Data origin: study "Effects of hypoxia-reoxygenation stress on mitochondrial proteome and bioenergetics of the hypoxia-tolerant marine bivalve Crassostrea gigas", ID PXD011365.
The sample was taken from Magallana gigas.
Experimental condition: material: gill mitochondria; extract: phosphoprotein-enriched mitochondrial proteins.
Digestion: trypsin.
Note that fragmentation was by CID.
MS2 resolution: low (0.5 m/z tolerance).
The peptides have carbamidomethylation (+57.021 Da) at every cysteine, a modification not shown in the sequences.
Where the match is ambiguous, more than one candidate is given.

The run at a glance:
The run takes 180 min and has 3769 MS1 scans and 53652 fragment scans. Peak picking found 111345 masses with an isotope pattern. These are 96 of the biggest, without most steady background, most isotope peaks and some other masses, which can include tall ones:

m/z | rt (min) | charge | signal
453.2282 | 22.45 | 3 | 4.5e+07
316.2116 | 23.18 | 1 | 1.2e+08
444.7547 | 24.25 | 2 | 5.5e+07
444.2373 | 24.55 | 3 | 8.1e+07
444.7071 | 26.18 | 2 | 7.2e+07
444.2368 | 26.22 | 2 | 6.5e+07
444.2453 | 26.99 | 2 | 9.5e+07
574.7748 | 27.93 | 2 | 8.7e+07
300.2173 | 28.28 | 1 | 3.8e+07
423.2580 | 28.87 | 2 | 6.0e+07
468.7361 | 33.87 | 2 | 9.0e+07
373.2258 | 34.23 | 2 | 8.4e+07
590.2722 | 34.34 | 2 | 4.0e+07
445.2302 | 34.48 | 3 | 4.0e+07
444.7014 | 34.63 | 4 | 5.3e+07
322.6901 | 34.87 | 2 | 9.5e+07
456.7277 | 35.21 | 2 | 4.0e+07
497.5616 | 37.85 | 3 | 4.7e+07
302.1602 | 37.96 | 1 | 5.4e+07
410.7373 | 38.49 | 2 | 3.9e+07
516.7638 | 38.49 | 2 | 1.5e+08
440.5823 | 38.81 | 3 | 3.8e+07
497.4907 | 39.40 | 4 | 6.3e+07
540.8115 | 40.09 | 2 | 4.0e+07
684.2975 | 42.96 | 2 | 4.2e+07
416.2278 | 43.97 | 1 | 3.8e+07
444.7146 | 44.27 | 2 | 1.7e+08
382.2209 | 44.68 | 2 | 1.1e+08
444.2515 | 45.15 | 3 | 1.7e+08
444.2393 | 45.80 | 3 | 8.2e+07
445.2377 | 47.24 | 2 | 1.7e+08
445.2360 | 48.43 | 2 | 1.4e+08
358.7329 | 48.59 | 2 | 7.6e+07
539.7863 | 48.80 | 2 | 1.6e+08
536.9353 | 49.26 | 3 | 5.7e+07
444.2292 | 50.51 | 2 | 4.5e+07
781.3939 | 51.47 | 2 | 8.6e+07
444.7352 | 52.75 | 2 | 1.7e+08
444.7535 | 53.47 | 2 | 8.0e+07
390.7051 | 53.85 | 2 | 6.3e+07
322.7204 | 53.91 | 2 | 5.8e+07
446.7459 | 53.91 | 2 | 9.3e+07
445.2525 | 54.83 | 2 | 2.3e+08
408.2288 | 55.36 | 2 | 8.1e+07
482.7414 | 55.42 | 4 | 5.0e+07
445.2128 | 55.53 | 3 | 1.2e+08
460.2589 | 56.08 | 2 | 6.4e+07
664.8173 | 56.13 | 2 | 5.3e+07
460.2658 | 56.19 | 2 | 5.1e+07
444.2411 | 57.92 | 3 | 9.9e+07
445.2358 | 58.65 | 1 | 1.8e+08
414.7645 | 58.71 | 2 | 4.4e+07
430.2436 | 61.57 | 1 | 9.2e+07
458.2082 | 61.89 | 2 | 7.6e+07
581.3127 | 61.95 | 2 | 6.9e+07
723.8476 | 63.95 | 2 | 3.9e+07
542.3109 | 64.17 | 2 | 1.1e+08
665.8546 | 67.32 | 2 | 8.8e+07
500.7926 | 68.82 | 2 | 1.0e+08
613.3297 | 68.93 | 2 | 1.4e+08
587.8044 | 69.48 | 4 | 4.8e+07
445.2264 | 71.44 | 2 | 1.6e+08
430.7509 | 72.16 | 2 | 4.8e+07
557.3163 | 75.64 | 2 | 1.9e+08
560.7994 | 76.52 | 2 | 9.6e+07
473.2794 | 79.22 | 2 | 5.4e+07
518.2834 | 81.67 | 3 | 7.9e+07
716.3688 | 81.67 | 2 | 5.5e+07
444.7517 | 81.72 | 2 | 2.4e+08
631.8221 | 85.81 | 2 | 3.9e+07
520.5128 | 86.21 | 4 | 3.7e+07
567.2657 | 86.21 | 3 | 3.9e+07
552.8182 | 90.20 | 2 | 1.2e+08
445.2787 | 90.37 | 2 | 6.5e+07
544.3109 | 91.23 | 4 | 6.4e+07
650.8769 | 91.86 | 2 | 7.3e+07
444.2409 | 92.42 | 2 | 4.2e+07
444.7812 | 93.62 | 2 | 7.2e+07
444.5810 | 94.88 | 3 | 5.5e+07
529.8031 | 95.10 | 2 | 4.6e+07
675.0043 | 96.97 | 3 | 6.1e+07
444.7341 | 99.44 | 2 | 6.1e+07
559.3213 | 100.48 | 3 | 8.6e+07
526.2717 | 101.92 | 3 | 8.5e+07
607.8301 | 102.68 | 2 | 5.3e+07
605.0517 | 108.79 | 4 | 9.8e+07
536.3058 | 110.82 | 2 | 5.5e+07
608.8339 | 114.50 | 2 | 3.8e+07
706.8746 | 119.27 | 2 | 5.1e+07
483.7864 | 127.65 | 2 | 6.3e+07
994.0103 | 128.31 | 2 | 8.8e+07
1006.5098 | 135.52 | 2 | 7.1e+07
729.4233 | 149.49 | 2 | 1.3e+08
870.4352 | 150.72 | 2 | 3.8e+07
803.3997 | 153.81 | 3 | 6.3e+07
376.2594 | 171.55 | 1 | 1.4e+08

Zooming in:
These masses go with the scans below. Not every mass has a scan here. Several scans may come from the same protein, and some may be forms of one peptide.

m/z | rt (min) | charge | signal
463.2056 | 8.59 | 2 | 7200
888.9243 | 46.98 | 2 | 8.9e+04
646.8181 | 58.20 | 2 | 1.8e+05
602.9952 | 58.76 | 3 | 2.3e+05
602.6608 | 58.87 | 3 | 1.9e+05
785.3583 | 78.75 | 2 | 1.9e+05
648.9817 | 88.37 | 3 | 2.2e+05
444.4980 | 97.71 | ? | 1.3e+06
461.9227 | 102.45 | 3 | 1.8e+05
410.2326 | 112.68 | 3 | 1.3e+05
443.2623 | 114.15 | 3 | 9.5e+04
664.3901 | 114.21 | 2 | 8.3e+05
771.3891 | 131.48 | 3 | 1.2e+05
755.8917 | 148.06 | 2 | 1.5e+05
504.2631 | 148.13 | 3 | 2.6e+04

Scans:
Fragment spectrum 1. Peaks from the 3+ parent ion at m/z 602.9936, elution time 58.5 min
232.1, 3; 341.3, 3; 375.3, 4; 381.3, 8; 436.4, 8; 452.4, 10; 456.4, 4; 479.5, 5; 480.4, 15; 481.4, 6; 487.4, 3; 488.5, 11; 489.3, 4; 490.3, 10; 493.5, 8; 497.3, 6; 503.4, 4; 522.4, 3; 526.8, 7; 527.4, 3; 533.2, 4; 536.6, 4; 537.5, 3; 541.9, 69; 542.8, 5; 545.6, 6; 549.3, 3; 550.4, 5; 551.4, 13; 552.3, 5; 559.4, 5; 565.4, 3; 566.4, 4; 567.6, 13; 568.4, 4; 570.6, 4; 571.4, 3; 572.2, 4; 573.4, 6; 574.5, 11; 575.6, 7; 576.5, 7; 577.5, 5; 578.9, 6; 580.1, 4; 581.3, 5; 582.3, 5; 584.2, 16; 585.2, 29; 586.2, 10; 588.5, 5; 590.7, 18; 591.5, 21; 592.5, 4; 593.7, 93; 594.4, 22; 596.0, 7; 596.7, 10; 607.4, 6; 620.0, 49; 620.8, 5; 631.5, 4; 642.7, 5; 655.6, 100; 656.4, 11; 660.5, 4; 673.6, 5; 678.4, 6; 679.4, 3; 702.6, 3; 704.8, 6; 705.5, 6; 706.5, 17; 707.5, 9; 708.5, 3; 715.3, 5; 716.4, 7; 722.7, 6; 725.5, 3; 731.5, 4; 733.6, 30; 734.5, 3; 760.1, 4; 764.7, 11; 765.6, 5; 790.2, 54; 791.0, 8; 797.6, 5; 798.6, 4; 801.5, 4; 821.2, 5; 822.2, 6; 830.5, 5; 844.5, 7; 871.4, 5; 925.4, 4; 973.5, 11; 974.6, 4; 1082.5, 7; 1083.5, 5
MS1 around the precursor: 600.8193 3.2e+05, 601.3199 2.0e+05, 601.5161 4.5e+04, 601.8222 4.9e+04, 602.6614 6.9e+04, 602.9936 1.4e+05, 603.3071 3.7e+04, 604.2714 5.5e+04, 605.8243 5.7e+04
Marked peaks: 655.6 -> y12^2+, 541.9 -> y9^2+, 790.2 -> y15^2+, 620.0 -> y11^2+, 733.6 -> y14^2+, 585.2 -> b12^2+, 591.5 -> y10^2+, 706.5 -> b8-18, 480.4 -> b5-17, 551.4 -> b6-17, 596.7 -> precursor-18^3+, 707.5 -> b8-18 13C, 1082.5 -> y9, 481.4 -> b5-17 13C, 497.3 -> b5, 1083.5 -> y9 13C, 871.4 -> y7, 552.3 -> b6-17 13C, 341.3 -> b3
Proposed peptides:
  QVLGVAGVPNPHQAYQK at M+1	98%
Source protein: Serpin domain-containing protein (A0A8W8IJN7, Magallana gigas)

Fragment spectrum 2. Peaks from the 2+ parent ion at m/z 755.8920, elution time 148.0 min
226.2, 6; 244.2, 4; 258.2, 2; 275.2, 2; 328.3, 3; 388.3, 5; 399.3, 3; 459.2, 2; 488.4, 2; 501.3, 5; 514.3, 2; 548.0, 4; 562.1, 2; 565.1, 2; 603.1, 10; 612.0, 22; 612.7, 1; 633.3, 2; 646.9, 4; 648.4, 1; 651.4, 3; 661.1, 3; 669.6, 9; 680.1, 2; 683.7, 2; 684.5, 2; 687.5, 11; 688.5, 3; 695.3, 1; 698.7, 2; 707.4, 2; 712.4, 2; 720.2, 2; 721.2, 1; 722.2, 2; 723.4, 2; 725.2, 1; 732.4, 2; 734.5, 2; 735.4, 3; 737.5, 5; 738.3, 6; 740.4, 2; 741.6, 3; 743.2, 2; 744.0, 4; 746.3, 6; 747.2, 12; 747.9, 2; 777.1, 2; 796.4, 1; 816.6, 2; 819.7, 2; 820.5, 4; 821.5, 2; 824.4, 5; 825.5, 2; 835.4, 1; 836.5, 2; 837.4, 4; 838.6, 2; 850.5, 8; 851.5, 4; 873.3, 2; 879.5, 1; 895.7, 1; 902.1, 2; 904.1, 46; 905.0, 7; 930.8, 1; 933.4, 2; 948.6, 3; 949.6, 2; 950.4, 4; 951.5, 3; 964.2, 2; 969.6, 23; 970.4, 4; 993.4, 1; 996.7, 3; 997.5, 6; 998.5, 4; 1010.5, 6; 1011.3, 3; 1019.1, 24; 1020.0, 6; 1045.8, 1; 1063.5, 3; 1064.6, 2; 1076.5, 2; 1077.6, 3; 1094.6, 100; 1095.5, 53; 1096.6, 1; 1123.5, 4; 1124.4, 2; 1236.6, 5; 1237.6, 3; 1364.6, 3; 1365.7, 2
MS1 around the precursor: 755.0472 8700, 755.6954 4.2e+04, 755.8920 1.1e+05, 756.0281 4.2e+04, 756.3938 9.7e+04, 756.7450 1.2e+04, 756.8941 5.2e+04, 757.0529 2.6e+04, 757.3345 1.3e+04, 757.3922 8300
Marked peaks: 1094.6 -> y8, 1095.5 -> y8 13C, 612.0 -> y9^2+, 747.2 -> precursor-18^2+, 687.5 -> y5, 669.6 -> y10^2+, 850.5 -> y6, 1010.5 -> b7, 997.5 -> y7, 501.3 -> y4, 1236.6 -> b9, 824.4 -> b6, 388.3 -> y3, 1123.5 -> b8, 998.5 -> y7 13C, 548.0 -> y8^2+, 851.5 -> y6 13C, 1237.6 -> b9 13C, 688.5 -> y5 13C, 1077.6 -> y8-17, 1011.3 -> b7 13C, 1364.6 -> b10, 399.3 -> b3-18, 1365.7 -> b10 13C, 1124.4 -> b8 13C, 825.5 -> b6 13C
Proposed peptides:
  [Acetyl]-MDKPFYWLLQK	99%
Source protein: Phosphatidylserine decarboxylase proenzyme, mitochondrial (A0A8W8K9I2, Magallana gigas)

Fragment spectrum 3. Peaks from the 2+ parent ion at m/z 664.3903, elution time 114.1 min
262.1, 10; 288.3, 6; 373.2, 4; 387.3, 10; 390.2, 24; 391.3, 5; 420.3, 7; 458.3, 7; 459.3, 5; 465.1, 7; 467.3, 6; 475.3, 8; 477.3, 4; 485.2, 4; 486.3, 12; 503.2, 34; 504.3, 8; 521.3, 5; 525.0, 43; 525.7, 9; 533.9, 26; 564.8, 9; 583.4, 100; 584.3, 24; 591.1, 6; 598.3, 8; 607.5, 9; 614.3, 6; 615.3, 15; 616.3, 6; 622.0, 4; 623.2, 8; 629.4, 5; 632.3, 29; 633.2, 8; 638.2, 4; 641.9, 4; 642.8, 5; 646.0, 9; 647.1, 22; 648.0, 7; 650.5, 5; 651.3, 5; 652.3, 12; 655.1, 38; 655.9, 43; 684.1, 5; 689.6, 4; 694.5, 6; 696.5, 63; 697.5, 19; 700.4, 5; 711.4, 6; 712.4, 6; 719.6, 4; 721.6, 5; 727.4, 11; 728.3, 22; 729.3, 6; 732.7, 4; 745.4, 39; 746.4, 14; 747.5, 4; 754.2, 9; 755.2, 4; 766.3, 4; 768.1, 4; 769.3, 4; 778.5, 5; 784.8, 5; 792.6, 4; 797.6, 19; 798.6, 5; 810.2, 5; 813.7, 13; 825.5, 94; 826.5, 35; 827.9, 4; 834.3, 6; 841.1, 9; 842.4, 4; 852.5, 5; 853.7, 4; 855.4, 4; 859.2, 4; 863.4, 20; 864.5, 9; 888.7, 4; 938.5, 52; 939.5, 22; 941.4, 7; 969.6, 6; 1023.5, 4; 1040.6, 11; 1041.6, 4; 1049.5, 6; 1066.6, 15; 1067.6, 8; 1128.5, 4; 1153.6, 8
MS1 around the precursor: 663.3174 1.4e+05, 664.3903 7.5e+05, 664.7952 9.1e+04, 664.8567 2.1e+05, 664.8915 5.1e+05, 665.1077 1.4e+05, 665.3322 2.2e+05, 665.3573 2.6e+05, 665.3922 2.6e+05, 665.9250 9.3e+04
Marked peaks: 583.4 -> y5, 825.5 -> y7, 696.5 -> y6, 938.5 -> y8, 745.4 -> b6, 655.1 -> precursor-18^2+, 826.5 -> y7 13C, 503.2 -> b4, 632.3 -> b5, 533.9 -> y9^2+, 584.3 -> y5 13C, 390.2 -> b3, 939.5 -> y8 13C, 728.3 -> b6-17, 697.5 -> y6 13C, 1066.6 -> y9, 615.3 -> b5-17, 746.4 -> b6 13C, 486.3 -> y4, 1040.6 -> b9, 727.4 -> b6-18, 387.3 -> y3, 262.1 -> b2, 475.3 -> a4, 1067.6 -> y9 13C, 633.2 -> b5 13C, 504.3 -> b4 13C, 1153.6 -> b10, 941.4 -> b8, 288.3 -> y2, 614.3 -> b5-18, 729.3 -> b6-17 13C, 616.3 -> b5-17 13C, 391.3 -> b3 13C, 485.2 -> b4-18, 842.4 -> b7, 1041.6 -> b9 13C, 1023.5 -> b9-17, 373.2 -> b3-17
Proposed peptides:
  FNQLELPVVLR	99%
Source protein: Phosphatidylserine decarboxylase proenzyme, mitochondrial (A0A8W8K9I2, Magallana gigas)

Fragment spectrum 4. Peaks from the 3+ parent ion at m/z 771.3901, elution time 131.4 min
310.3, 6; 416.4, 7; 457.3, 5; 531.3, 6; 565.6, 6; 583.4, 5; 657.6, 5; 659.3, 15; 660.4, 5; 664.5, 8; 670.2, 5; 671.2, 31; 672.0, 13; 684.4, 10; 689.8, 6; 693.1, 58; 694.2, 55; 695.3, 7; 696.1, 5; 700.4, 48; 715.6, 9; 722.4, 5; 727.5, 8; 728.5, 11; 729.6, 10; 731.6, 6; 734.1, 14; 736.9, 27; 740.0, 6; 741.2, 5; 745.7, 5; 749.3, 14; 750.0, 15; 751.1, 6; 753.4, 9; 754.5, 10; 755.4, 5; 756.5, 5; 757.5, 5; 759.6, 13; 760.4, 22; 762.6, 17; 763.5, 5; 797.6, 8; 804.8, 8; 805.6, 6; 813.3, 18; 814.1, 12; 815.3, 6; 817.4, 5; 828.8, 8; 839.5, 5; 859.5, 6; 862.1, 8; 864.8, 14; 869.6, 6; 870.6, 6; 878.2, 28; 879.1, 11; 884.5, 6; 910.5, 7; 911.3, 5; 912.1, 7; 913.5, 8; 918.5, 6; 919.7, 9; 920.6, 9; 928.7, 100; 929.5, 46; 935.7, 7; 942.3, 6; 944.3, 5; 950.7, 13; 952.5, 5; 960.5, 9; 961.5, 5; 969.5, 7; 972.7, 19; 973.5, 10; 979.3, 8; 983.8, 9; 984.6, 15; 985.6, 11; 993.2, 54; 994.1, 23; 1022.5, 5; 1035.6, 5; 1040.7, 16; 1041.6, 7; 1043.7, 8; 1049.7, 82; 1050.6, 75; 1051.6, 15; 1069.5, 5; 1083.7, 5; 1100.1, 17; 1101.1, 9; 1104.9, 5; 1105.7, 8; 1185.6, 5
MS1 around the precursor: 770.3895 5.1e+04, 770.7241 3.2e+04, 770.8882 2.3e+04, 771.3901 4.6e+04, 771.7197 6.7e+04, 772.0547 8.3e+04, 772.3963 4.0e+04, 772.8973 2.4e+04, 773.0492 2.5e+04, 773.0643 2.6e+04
Marked peaks: 928.7 -> y16^2+, 1049.7 -> y18^2+, 693.1 -> y12^2+, 993.2 -> y17^2+, 700.4 -> y18^3+, 878.2 -> y15^2+, 813.3 -> y14^2+, 1100.1 -> y19^2+, 749.3 -> y13^2+, 664.5 -> y11^2+, 910.5 -> b8-18, 457.3 -> b4, 911.3 -> b8-18 13C, 1069.5 -> b19^2+
Proposed peptides:
  ITLETEQLGAQIMEDLHSQR	99%
Source protein: Vesicle transport through interaction with t-SNAREs homolog 1A (A0A8W8NUM0, Magallana gigas)

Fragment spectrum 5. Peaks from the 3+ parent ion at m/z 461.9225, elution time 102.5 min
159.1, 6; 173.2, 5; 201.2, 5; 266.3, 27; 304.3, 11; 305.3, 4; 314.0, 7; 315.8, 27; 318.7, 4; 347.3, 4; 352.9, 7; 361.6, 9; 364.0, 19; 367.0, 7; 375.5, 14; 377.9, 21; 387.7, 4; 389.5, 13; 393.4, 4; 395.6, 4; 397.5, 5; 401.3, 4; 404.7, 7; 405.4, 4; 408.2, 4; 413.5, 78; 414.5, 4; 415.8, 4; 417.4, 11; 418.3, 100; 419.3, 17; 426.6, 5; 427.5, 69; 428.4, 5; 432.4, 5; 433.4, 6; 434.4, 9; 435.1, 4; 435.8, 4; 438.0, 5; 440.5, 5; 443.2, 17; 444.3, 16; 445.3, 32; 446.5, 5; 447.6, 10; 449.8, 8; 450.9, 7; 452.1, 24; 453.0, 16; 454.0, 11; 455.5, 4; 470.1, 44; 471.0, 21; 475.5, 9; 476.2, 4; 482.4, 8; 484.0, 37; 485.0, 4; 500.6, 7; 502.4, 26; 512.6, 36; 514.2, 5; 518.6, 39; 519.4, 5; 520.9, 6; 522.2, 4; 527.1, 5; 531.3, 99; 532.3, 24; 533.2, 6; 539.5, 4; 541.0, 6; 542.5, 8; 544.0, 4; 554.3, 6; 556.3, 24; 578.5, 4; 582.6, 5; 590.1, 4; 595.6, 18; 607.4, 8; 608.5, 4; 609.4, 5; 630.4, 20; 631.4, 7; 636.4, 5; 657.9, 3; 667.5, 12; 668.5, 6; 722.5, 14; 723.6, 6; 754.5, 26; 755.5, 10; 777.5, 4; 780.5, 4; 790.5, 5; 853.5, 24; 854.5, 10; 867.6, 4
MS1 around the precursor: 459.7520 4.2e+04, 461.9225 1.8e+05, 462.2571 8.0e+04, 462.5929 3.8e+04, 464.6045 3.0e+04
Marked peaks: 418.3 -> y3, 531.3 -> y4, 427.5 -> b7^2+, 484.0 -> b8^2+, 315.8 -> y5^2+, 266.3 -> y4^2+, 754.5 -> b6, 532.3 -> y4 13C, 853.5 -> b7, 377.9 -> b6^2+, 630.4 -> y5, 419.3 -> y3 13C, 389.5 -> y6^2+, 304.3 -> b5^2+ or y2, 854.5 -> b7 13C, 755.5 -> b6 13C, 607.4 -> b5, 631.4 -> y5 13C, 777.5 -> y6, 608.5 -> b5 13C
Proposed peptides:
  WIHGLFVLNER	99%
Source protein: Phosphatidylserine decarboxylase proenzyme, mitochondrial (A0A8W8K9I2, Magallana gigas)

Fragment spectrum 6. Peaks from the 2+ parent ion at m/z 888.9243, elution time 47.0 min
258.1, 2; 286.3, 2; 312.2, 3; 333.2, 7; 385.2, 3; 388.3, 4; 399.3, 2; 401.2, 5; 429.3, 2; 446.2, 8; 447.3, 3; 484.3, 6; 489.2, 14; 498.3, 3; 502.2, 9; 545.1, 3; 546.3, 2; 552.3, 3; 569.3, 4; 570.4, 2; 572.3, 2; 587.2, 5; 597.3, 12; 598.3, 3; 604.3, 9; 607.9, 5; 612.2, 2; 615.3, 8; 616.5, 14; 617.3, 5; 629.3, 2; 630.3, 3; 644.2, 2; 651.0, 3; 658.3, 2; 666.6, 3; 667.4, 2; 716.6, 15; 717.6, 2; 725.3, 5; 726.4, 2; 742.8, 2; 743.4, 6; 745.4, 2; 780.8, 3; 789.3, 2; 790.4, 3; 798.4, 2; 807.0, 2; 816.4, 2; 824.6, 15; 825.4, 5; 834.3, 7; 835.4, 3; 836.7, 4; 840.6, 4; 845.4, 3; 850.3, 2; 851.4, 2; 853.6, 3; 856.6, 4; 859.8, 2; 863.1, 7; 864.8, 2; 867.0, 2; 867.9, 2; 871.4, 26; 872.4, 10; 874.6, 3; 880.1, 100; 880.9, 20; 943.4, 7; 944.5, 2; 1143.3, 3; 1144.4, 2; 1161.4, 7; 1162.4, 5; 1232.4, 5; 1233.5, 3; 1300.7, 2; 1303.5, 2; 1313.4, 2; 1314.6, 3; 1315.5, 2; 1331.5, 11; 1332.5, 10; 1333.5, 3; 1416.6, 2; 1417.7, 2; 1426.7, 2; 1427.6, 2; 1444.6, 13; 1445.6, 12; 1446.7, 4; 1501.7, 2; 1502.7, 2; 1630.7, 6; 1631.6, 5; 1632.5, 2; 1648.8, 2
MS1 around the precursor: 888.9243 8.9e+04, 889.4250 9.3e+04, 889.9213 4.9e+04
Marked peaks: 880.1 -> precursor-18^2+, 824.6 -> y15^2+, 716.6 -> y13^2+, 616.5 -> y6, 1444.6 -> b13, 1445.6 -> b13 13C, 1331.5 -> b12, 1332.5 -> b12 13C, 446.2 -> y4, 333.2 -> y3, 834.3 -> b7, 943.4 -> y9, 1161.4 -> b10, 1630.7 -> b15, 617.3 -> y6 13C, 1232.4 -> b11, 1631.6 -> b15 13C, 1162.4 -> b10 13C, 651.0 -> y12^2+, 780.8 -> y14^2+, 1314.6 -> b12-17, 835.4 -> b7 13C, 447.3 -> y4 13C, 1233.5 -> b11 13C, 1426.7 -> b13-18, 944.5 -> y9 13C, 258.1 -> y2-18, 1303.5 -> a12, 429.3 -> y4-17, 1502.7 -> b14 13C, 1315.5 -> b12-17 13C, 1501.7 -> b14, 745.4 -> y7
Proposed peptides:
  ESEMSNRPTEAVIGEK	99%
Source protein: LIM zinc-binding domain-containing protein (A0A8W8NFU0, Magallana gigas)

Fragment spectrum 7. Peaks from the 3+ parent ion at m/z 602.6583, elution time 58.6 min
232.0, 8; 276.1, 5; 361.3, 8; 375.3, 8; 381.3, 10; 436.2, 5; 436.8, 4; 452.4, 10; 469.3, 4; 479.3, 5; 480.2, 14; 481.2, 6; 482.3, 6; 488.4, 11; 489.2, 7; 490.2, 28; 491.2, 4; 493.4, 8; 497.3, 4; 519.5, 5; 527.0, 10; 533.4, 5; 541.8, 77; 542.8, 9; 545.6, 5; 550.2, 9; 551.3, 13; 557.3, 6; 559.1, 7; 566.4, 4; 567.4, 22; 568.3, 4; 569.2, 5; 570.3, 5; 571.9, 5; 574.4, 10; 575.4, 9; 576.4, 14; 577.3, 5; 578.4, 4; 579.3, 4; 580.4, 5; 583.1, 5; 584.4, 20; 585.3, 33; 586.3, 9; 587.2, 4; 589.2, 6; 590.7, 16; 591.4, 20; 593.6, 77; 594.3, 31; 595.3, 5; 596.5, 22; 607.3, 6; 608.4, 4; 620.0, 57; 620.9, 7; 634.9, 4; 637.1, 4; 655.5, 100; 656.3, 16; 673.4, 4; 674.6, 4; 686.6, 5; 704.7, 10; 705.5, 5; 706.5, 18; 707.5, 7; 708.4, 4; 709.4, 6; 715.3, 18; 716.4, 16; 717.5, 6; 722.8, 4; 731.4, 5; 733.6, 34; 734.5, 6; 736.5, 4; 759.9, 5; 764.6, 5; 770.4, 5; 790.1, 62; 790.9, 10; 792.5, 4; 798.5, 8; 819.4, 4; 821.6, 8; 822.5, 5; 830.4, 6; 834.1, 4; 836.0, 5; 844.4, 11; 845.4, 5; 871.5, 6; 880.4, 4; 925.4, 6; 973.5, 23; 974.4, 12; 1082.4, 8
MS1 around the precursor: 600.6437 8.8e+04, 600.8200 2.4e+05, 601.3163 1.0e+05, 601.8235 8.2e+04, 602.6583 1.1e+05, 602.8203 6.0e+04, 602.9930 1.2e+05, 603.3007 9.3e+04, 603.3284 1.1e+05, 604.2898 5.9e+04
Marked peaks: 655.5 -> y12^2+, 541.8 -> y9^2+, 790.1 -> y15^2+, 620.0 -> y11^2+, 733.6 -> y14^2+, 585.3 -> b12^2+, 591.4 -> y10^2+, 706.5 -> b8-18, 480.2 -> b5-17, 576.4 -> b12-18^2+, 551.3 -> b6-17, 527.0 -> y15^3+, 381.3 -> b4-17, 550.2 -> b6-18, 821.6 -> b9 or b16-18^2+, 1082.4 -> y9, 707.5 -> b8-18 13C, 871.5 -> y7, 481.2 -> b5-17 13C, 497.3 -> b5
Proposed peptides:
  QVLGVAGVPNPHQAYQK	98%
Source protein: Serpin domain-containing protein (A0A8W8IJN7, Magallana gigas)

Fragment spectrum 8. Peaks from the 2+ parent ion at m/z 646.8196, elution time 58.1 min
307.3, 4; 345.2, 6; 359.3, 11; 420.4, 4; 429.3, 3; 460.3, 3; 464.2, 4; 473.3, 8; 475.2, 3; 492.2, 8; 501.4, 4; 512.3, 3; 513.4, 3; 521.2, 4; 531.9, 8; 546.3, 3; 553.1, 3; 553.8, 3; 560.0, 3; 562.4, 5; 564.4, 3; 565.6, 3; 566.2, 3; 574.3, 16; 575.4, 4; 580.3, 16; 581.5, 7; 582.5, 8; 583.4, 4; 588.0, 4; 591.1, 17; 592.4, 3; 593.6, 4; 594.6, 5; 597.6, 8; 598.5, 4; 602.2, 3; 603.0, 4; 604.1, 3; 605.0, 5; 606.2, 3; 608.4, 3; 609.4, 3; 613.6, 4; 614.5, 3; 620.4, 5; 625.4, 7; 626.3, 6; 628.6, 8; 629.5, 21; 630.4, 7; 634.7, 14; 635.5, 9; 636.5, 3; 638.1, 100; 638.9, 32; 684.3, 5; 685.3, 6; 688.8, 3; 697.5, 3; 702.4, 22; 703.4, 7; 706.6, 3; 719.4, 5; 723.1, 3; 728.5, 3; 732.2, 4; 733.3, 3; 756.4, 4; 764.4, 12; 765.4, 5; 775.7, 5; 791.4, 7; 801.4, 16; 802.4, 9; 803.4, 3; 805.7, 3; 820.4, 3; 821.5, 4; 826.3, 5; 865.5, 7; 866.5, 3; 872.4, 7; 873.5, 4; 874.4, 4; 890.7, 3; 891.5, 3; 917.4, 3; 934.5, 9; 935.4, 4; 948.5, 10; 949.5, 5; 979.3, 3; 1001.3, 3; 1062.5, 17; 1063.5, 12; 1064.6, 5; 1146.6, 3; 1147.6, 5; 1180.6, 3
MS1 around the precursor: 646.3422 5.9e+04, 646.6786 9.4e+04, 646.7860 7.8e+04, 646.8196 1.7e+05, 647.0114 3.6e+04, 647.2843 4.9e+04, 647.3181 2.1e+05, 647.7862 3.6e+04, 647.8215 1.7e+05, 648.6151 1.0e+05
Marked peaks: 638.1 -> precursor-18^2+, 702.4 -> y6, 1062.5 -> y9, 801.4 -> y7, 574.3 -> y5, 1063.5 -> y9 13C, 359.3 -> y3, 948.5 -> y8, 934.5 -> b8, 473.3 -> y4, 492.2 -> b4, 703.4 -> y6 13C, 345.2 -> b3, 685.3 -> y6-17, 684.3 -> y6-18, 949.5 -> y8 13C, 719.4 -> b6, 575.4 -> y5 13C, 464.2 -> a4, 935.4 -> b8 13C, 820.4 -> b7, 475.2 -> b4-17, 917.4 -> b8-17, 1146.6 -> b10
Proposed peptides:
  VMNFVQTNPDK	99%
Source protein: Protein aidB (CGI_10017141, K1Q7J4, Magallana gigas)

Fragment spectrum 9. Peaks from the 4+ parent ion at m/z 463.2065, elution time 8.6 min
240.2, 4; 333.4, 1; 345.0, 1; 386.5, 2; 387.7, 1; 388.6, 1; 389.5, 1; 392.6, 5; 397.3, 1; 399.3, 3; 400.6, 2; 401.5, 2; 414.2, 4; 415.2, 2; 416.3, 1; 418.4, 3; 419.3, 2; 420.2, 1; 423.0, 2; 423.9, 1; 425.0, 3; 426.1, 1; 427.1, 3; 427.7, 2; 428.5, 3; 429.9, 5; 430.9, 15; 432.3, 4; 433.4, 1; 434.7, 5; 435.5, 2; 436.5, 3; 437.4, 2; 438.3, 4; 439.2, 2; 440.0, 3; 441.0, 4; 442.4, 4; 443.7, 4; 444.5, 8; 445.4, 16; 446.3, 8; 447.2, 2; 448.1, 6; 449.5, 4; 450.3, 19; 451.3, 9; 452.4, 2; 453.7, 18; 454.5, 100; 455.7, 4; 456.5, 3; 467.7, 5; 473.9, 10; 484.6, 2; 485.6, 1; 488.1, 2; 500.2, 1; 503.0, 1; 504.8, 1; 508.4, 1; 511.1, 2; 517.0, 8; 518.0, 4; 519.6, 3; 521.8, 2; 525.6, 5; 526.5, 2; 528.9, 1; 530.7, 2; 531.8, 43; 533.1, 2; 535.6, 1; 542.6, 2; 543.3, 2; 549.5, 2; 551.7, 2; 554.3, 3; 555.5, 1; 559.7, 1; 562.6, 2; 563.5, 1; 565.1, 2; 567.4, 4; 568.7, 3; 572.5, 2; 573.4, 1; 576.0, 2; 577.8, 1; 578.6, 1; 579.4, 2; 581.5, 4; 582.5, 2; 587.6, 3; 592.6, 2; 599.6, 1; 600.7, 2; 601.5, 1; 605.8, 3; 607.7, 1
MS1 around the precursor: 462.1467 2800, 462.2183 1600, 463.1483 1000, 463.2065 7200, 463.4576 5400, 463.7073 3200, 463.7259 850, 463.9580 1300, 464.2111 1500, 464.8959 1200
Marked peaks: none
Proposed peptides: unidentified

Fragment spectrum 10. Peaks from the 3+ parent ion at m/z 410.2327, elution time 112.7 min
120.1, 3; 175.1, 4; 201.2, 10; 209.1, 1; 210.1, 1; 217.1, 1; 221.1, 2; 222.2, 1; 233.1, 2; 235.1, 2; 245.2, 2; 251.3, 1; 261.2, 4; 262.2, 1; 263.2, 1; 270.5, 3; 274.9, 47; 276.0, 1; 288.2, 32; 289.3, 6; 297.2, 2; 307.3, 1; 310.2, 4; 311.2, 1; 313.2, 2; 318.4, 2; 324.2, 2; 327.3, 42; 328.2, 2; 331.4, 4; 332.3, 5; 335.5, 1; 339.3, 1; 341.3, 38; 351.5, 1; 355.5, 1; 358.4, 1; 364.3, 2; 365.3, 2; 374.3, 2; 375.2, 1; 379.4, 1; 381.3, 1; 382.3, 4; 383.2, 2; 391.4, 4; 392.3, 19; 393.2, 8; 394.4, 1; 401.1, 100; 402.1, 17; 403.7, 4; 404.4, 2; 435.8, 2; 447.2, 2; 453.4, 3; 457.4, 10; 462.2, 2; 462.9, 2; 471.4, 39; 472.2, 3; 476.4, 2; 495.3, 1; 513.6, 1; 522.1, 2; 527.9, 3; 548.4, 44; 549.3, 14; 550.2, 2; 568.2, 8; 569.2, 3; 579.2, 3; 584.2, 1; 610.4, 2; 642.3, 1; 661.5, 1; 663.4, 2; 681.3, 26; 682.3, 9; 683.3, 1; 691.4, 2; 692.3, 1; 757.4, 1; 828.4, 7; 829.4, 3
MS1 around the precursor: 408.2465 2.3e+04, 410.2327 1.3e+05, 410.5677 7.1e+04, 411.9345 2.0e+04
Marked peaks: 401.1 -> y3, 274.9 -> y4^2+, 548.4 -> y4, 471.4 -> b8^2+, 341.3 -> b6^2+, 288.2 -> y2, 681.3 -> b6, 402.1 -> y3 13C, 549.3 -> y4 13C, 201.2 -> y3^2+, 682.3 -> b6 13C, 568.2 -> b5, 828.4 -> b7, 175.1 -> y1, 331.4 -> y5^2+, 829.4 -> b7 13C, 120.1 -> Imm-F, 527.9 -> b9^2+, 453.4 -> y7^2+, 569.2 -> b5 13C
Proposed peptides:
  ADHPFLFLIR	99%
Source protein: Serpin domain-containing protein (A0A8W8IJN7, Magallana gigas)

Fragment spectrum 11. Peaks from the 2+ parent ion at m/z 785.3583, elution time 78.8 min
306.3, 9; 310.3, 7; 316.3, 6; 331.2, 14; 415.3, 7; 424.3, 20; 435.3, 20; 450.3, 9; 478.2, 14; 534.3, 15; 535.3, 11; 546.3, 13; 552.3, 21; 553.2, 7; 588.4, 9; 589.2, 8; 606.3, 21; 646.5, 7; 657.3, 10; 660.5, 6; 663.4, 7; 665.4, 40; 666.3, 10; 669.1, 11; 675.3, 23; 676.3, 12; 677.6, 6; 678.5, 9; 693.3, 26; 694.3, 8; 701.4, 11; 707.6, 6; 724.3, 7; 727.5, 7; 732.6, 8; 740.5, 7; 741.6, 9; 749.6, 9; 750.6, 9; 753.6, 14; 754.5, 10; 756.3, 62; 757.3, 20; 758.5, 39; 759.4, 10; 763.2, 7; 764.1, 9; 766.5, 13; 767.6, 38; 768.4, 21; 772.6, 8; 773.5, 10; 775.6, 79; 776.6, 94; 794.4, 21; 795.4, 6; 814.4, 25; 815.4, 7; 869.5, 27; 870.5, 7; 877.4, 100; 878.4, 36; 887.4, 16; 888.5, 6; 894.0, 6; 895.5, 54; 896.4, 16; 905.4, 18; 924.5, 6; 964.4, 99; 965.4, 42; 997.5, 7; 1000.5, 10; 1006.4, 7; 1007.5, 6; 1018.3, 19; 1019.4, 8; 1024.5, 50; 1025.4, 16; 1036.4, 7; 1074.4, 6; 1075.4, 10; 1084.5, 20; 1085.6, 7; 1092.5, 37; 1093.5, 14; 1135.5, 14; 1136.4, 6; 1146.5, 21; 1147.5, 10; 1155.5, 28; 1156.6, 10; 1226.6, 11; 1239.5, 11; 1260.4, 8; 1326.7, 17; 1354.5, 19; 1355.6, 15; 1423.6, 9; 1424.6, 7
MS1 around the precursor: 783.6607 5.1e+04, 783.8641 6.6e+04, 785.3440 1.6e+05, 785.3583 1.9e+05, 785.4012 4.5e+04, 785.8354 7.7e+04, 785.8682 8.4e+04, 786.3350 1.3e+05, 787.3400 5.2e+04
Marked peaks: 776.6 -> precursor-18^2+, 895.5 -> y7, 1024.5 -> y8, 665.4 -> y5, 1155.5 -> y9, 675.3 -> b6, 552.3 -> y4, 794.4 -> y6, 1146.5 -> b10, 424.3 -> y3, 1018.3 -> b9, 905.4 -> b8, 887.4 -> b8-18, 1025.4 -> y8 13C, 896.4 -> y7 13C, 1355.6 -> y11, 534.3 -> y4-18, 546.3 -> b5, 676.3 -> b6 13C, 1226.6 -> y10, 1156.6 -> y9 13C, 666.3 -> y5 13C, 1000.5 -> b9-18, 1147.5 -> b10 13C, 657.3 -> b6-18, 678.5 -> y11^2+, 1423.6 -> b12, 1260.4 -> b11, 1019.4 -> b9 13C, 1424.6 -> b12 13C, 415.3 -> b4, 1006.4 -> y8-18, 310.3 -> y2, 553.2 -> y4 13C, 316.3 -> a3, 888.5 -> b8-18 13C, 795.4 -> y6 13C
Proposed peptides:
  VDEAMETELQNYK	99%
Source protein: Phosphatidylserine decarboxylase proenzyme, mitochondrial (A0A8W8K9I2, Magallana gigas)

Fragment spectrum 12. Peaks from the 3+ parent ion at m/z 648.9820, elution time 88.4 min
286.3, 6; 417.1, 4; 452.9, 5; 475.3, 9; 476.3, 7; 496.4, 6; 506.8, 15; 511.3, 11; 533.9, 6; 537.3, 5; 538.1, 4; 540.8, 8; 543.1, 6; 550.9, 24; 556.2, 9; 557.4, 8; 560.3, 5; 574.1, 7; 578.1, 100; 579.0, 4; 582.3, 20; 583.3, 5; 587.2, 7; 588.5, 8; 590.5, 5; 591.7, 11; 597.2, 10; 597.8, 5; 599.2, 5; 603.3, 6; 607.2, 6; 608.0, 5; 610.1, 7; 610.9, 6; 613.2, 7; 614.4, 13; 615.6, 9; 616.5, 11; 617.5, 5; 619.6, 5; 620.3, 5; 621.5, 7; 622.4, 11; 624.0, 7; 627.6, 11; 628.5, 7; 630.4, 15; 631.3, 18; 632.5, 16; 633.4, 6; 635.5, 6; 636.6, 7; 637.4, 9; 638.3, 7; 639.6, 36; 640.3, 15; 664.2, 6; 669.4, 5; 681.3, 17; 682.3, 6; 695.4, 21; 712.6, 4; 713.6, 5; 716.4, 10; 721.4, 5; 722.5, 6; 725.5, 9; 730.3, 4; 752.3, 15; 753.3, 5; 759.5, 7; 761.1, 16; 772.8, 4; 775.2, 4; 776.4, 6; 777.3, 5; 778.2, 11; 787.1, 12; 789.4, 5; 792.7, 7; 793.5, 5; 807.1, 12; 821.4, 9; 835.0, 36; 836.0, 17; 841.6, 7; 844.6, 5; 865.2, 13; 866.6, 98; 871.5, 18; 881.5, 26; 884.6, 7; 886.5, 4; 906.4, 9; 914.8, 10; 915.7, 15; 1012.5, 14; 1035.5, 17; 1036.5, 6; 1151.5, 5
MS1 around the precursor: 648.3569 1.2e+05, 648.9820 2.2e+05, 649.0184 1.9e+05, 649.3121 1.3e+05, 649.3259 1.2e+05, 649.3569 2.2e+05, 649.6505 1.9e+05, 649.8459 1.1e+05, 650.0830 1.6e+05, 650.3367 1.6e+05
Marked peaks: 871.5 -> b16^2+, 1035.5 -> y10, 681.3 -> y6, 752.3 -> y7, 865.2 -> y8, 807.1 -> b15^2+, 716.4 -> b14-18^2+, 597.2 -> b11^2+, 475.3 -> b9-18^2+, 725.5 -> b14^2+, 540.8 -> b10^2+, 682.3 -> y6 13C, 1036.5 -> y10 13C, 753.3 -> y7 13C
Proposed peptides:
  QHDISAEEGLIANAYEGK	90%
Source protein: Protein aidB (CGI_10017141, K1Q7J4, Magallana gigas)

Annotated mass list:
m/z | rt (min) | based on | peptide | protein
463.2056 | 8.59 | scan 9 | not assigned | -
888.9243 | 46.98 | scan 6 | ESEMSNRPTEAVIGEK | LIM zinc-binding domain-containing protein (A0A8W8NFU0)
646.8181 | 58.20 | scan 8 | VMNFVQTNPDK | Protein aidB (K1Q7J4)
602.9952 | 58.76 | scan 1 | QVLGVAGVPNPHQAYQK at M+1 | Serpin domain-containing protein (A0A8W8IJN7)
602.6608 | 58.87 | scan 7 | QVLGVAGVPNPHQAYQK | Serpin domain-containing protein (A0A8W8IJN7)
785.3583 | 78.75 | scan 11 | VDEAMETELQNYK | Phosphatidylserine decarboxylase proenzyme, mitochondrial (A0A8W8K9I2)
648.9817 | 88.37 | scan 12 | QHDISAEEGLIANAYEGK | Protein aidB (K1Q7J4)
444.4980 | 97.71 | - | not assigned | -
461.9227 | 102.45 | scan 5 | WIHGLFVLNER | Phosphatidylserine decarboxylase proenzyme, mitochondrial (A0A8W8K9I2)
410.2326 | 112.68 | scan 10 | ADHPFLFLIR | Serpin domain-containing protein (A0A8W8IJN7)
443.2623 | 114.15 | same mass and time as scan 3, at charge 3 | FNQLELPVVLR | Phosphatidylserine decarboxylase proenzyme, mitochondrial (A0A8W8K9I2)
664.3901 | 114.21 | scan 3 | FNQLELPVVLR | Phosphatidylserine decarboxylase proenzyme, mitochondrial (A0A8W8K9I2)
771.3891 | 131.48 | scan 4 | ITLETEQLGAQIMEDLHSQR | Vesicle transport through interaction with t-SNAREs homolog 1A (A0A8W8NUM0)
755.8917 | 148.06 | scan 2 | [Acetyl]-MDKPFYWLLQK | Phosphatidylserine decarboxylase proenzyme, mitochondrial (A0A8W8K9I2)
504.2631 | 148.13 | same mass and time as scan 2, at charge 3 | [Acetyl]-MDKPFYWLLQK | Phosphatidylserine decarboxylase proenzyme, mitochondrial (A0A8W8K9I2)

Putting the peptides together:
- Scans 1, 7 and 10: 2 peptides of Serpin domain-containing protein (A0A8W8IJN7, Magallana gigas). These scans cover residues 51-67 and 347-356 of its 374 residues.
- Scans 2, 3, 5 and 11: 4 peptides of Phosphatidylserine decarboxylase proenzyme, mitochondrial (A0A8W8K9I2, Magallana gigas). These scans cover residues 1-11, 100-110, 125-137 and 271-281 of its 390 residues.
- Scans 8 and 12: 2 peptides of Protein aidB (CGI_10017141, K1Q7J4, Magallana gigas). These scans cover residues 152-169 and 551-561 of its 634 residues.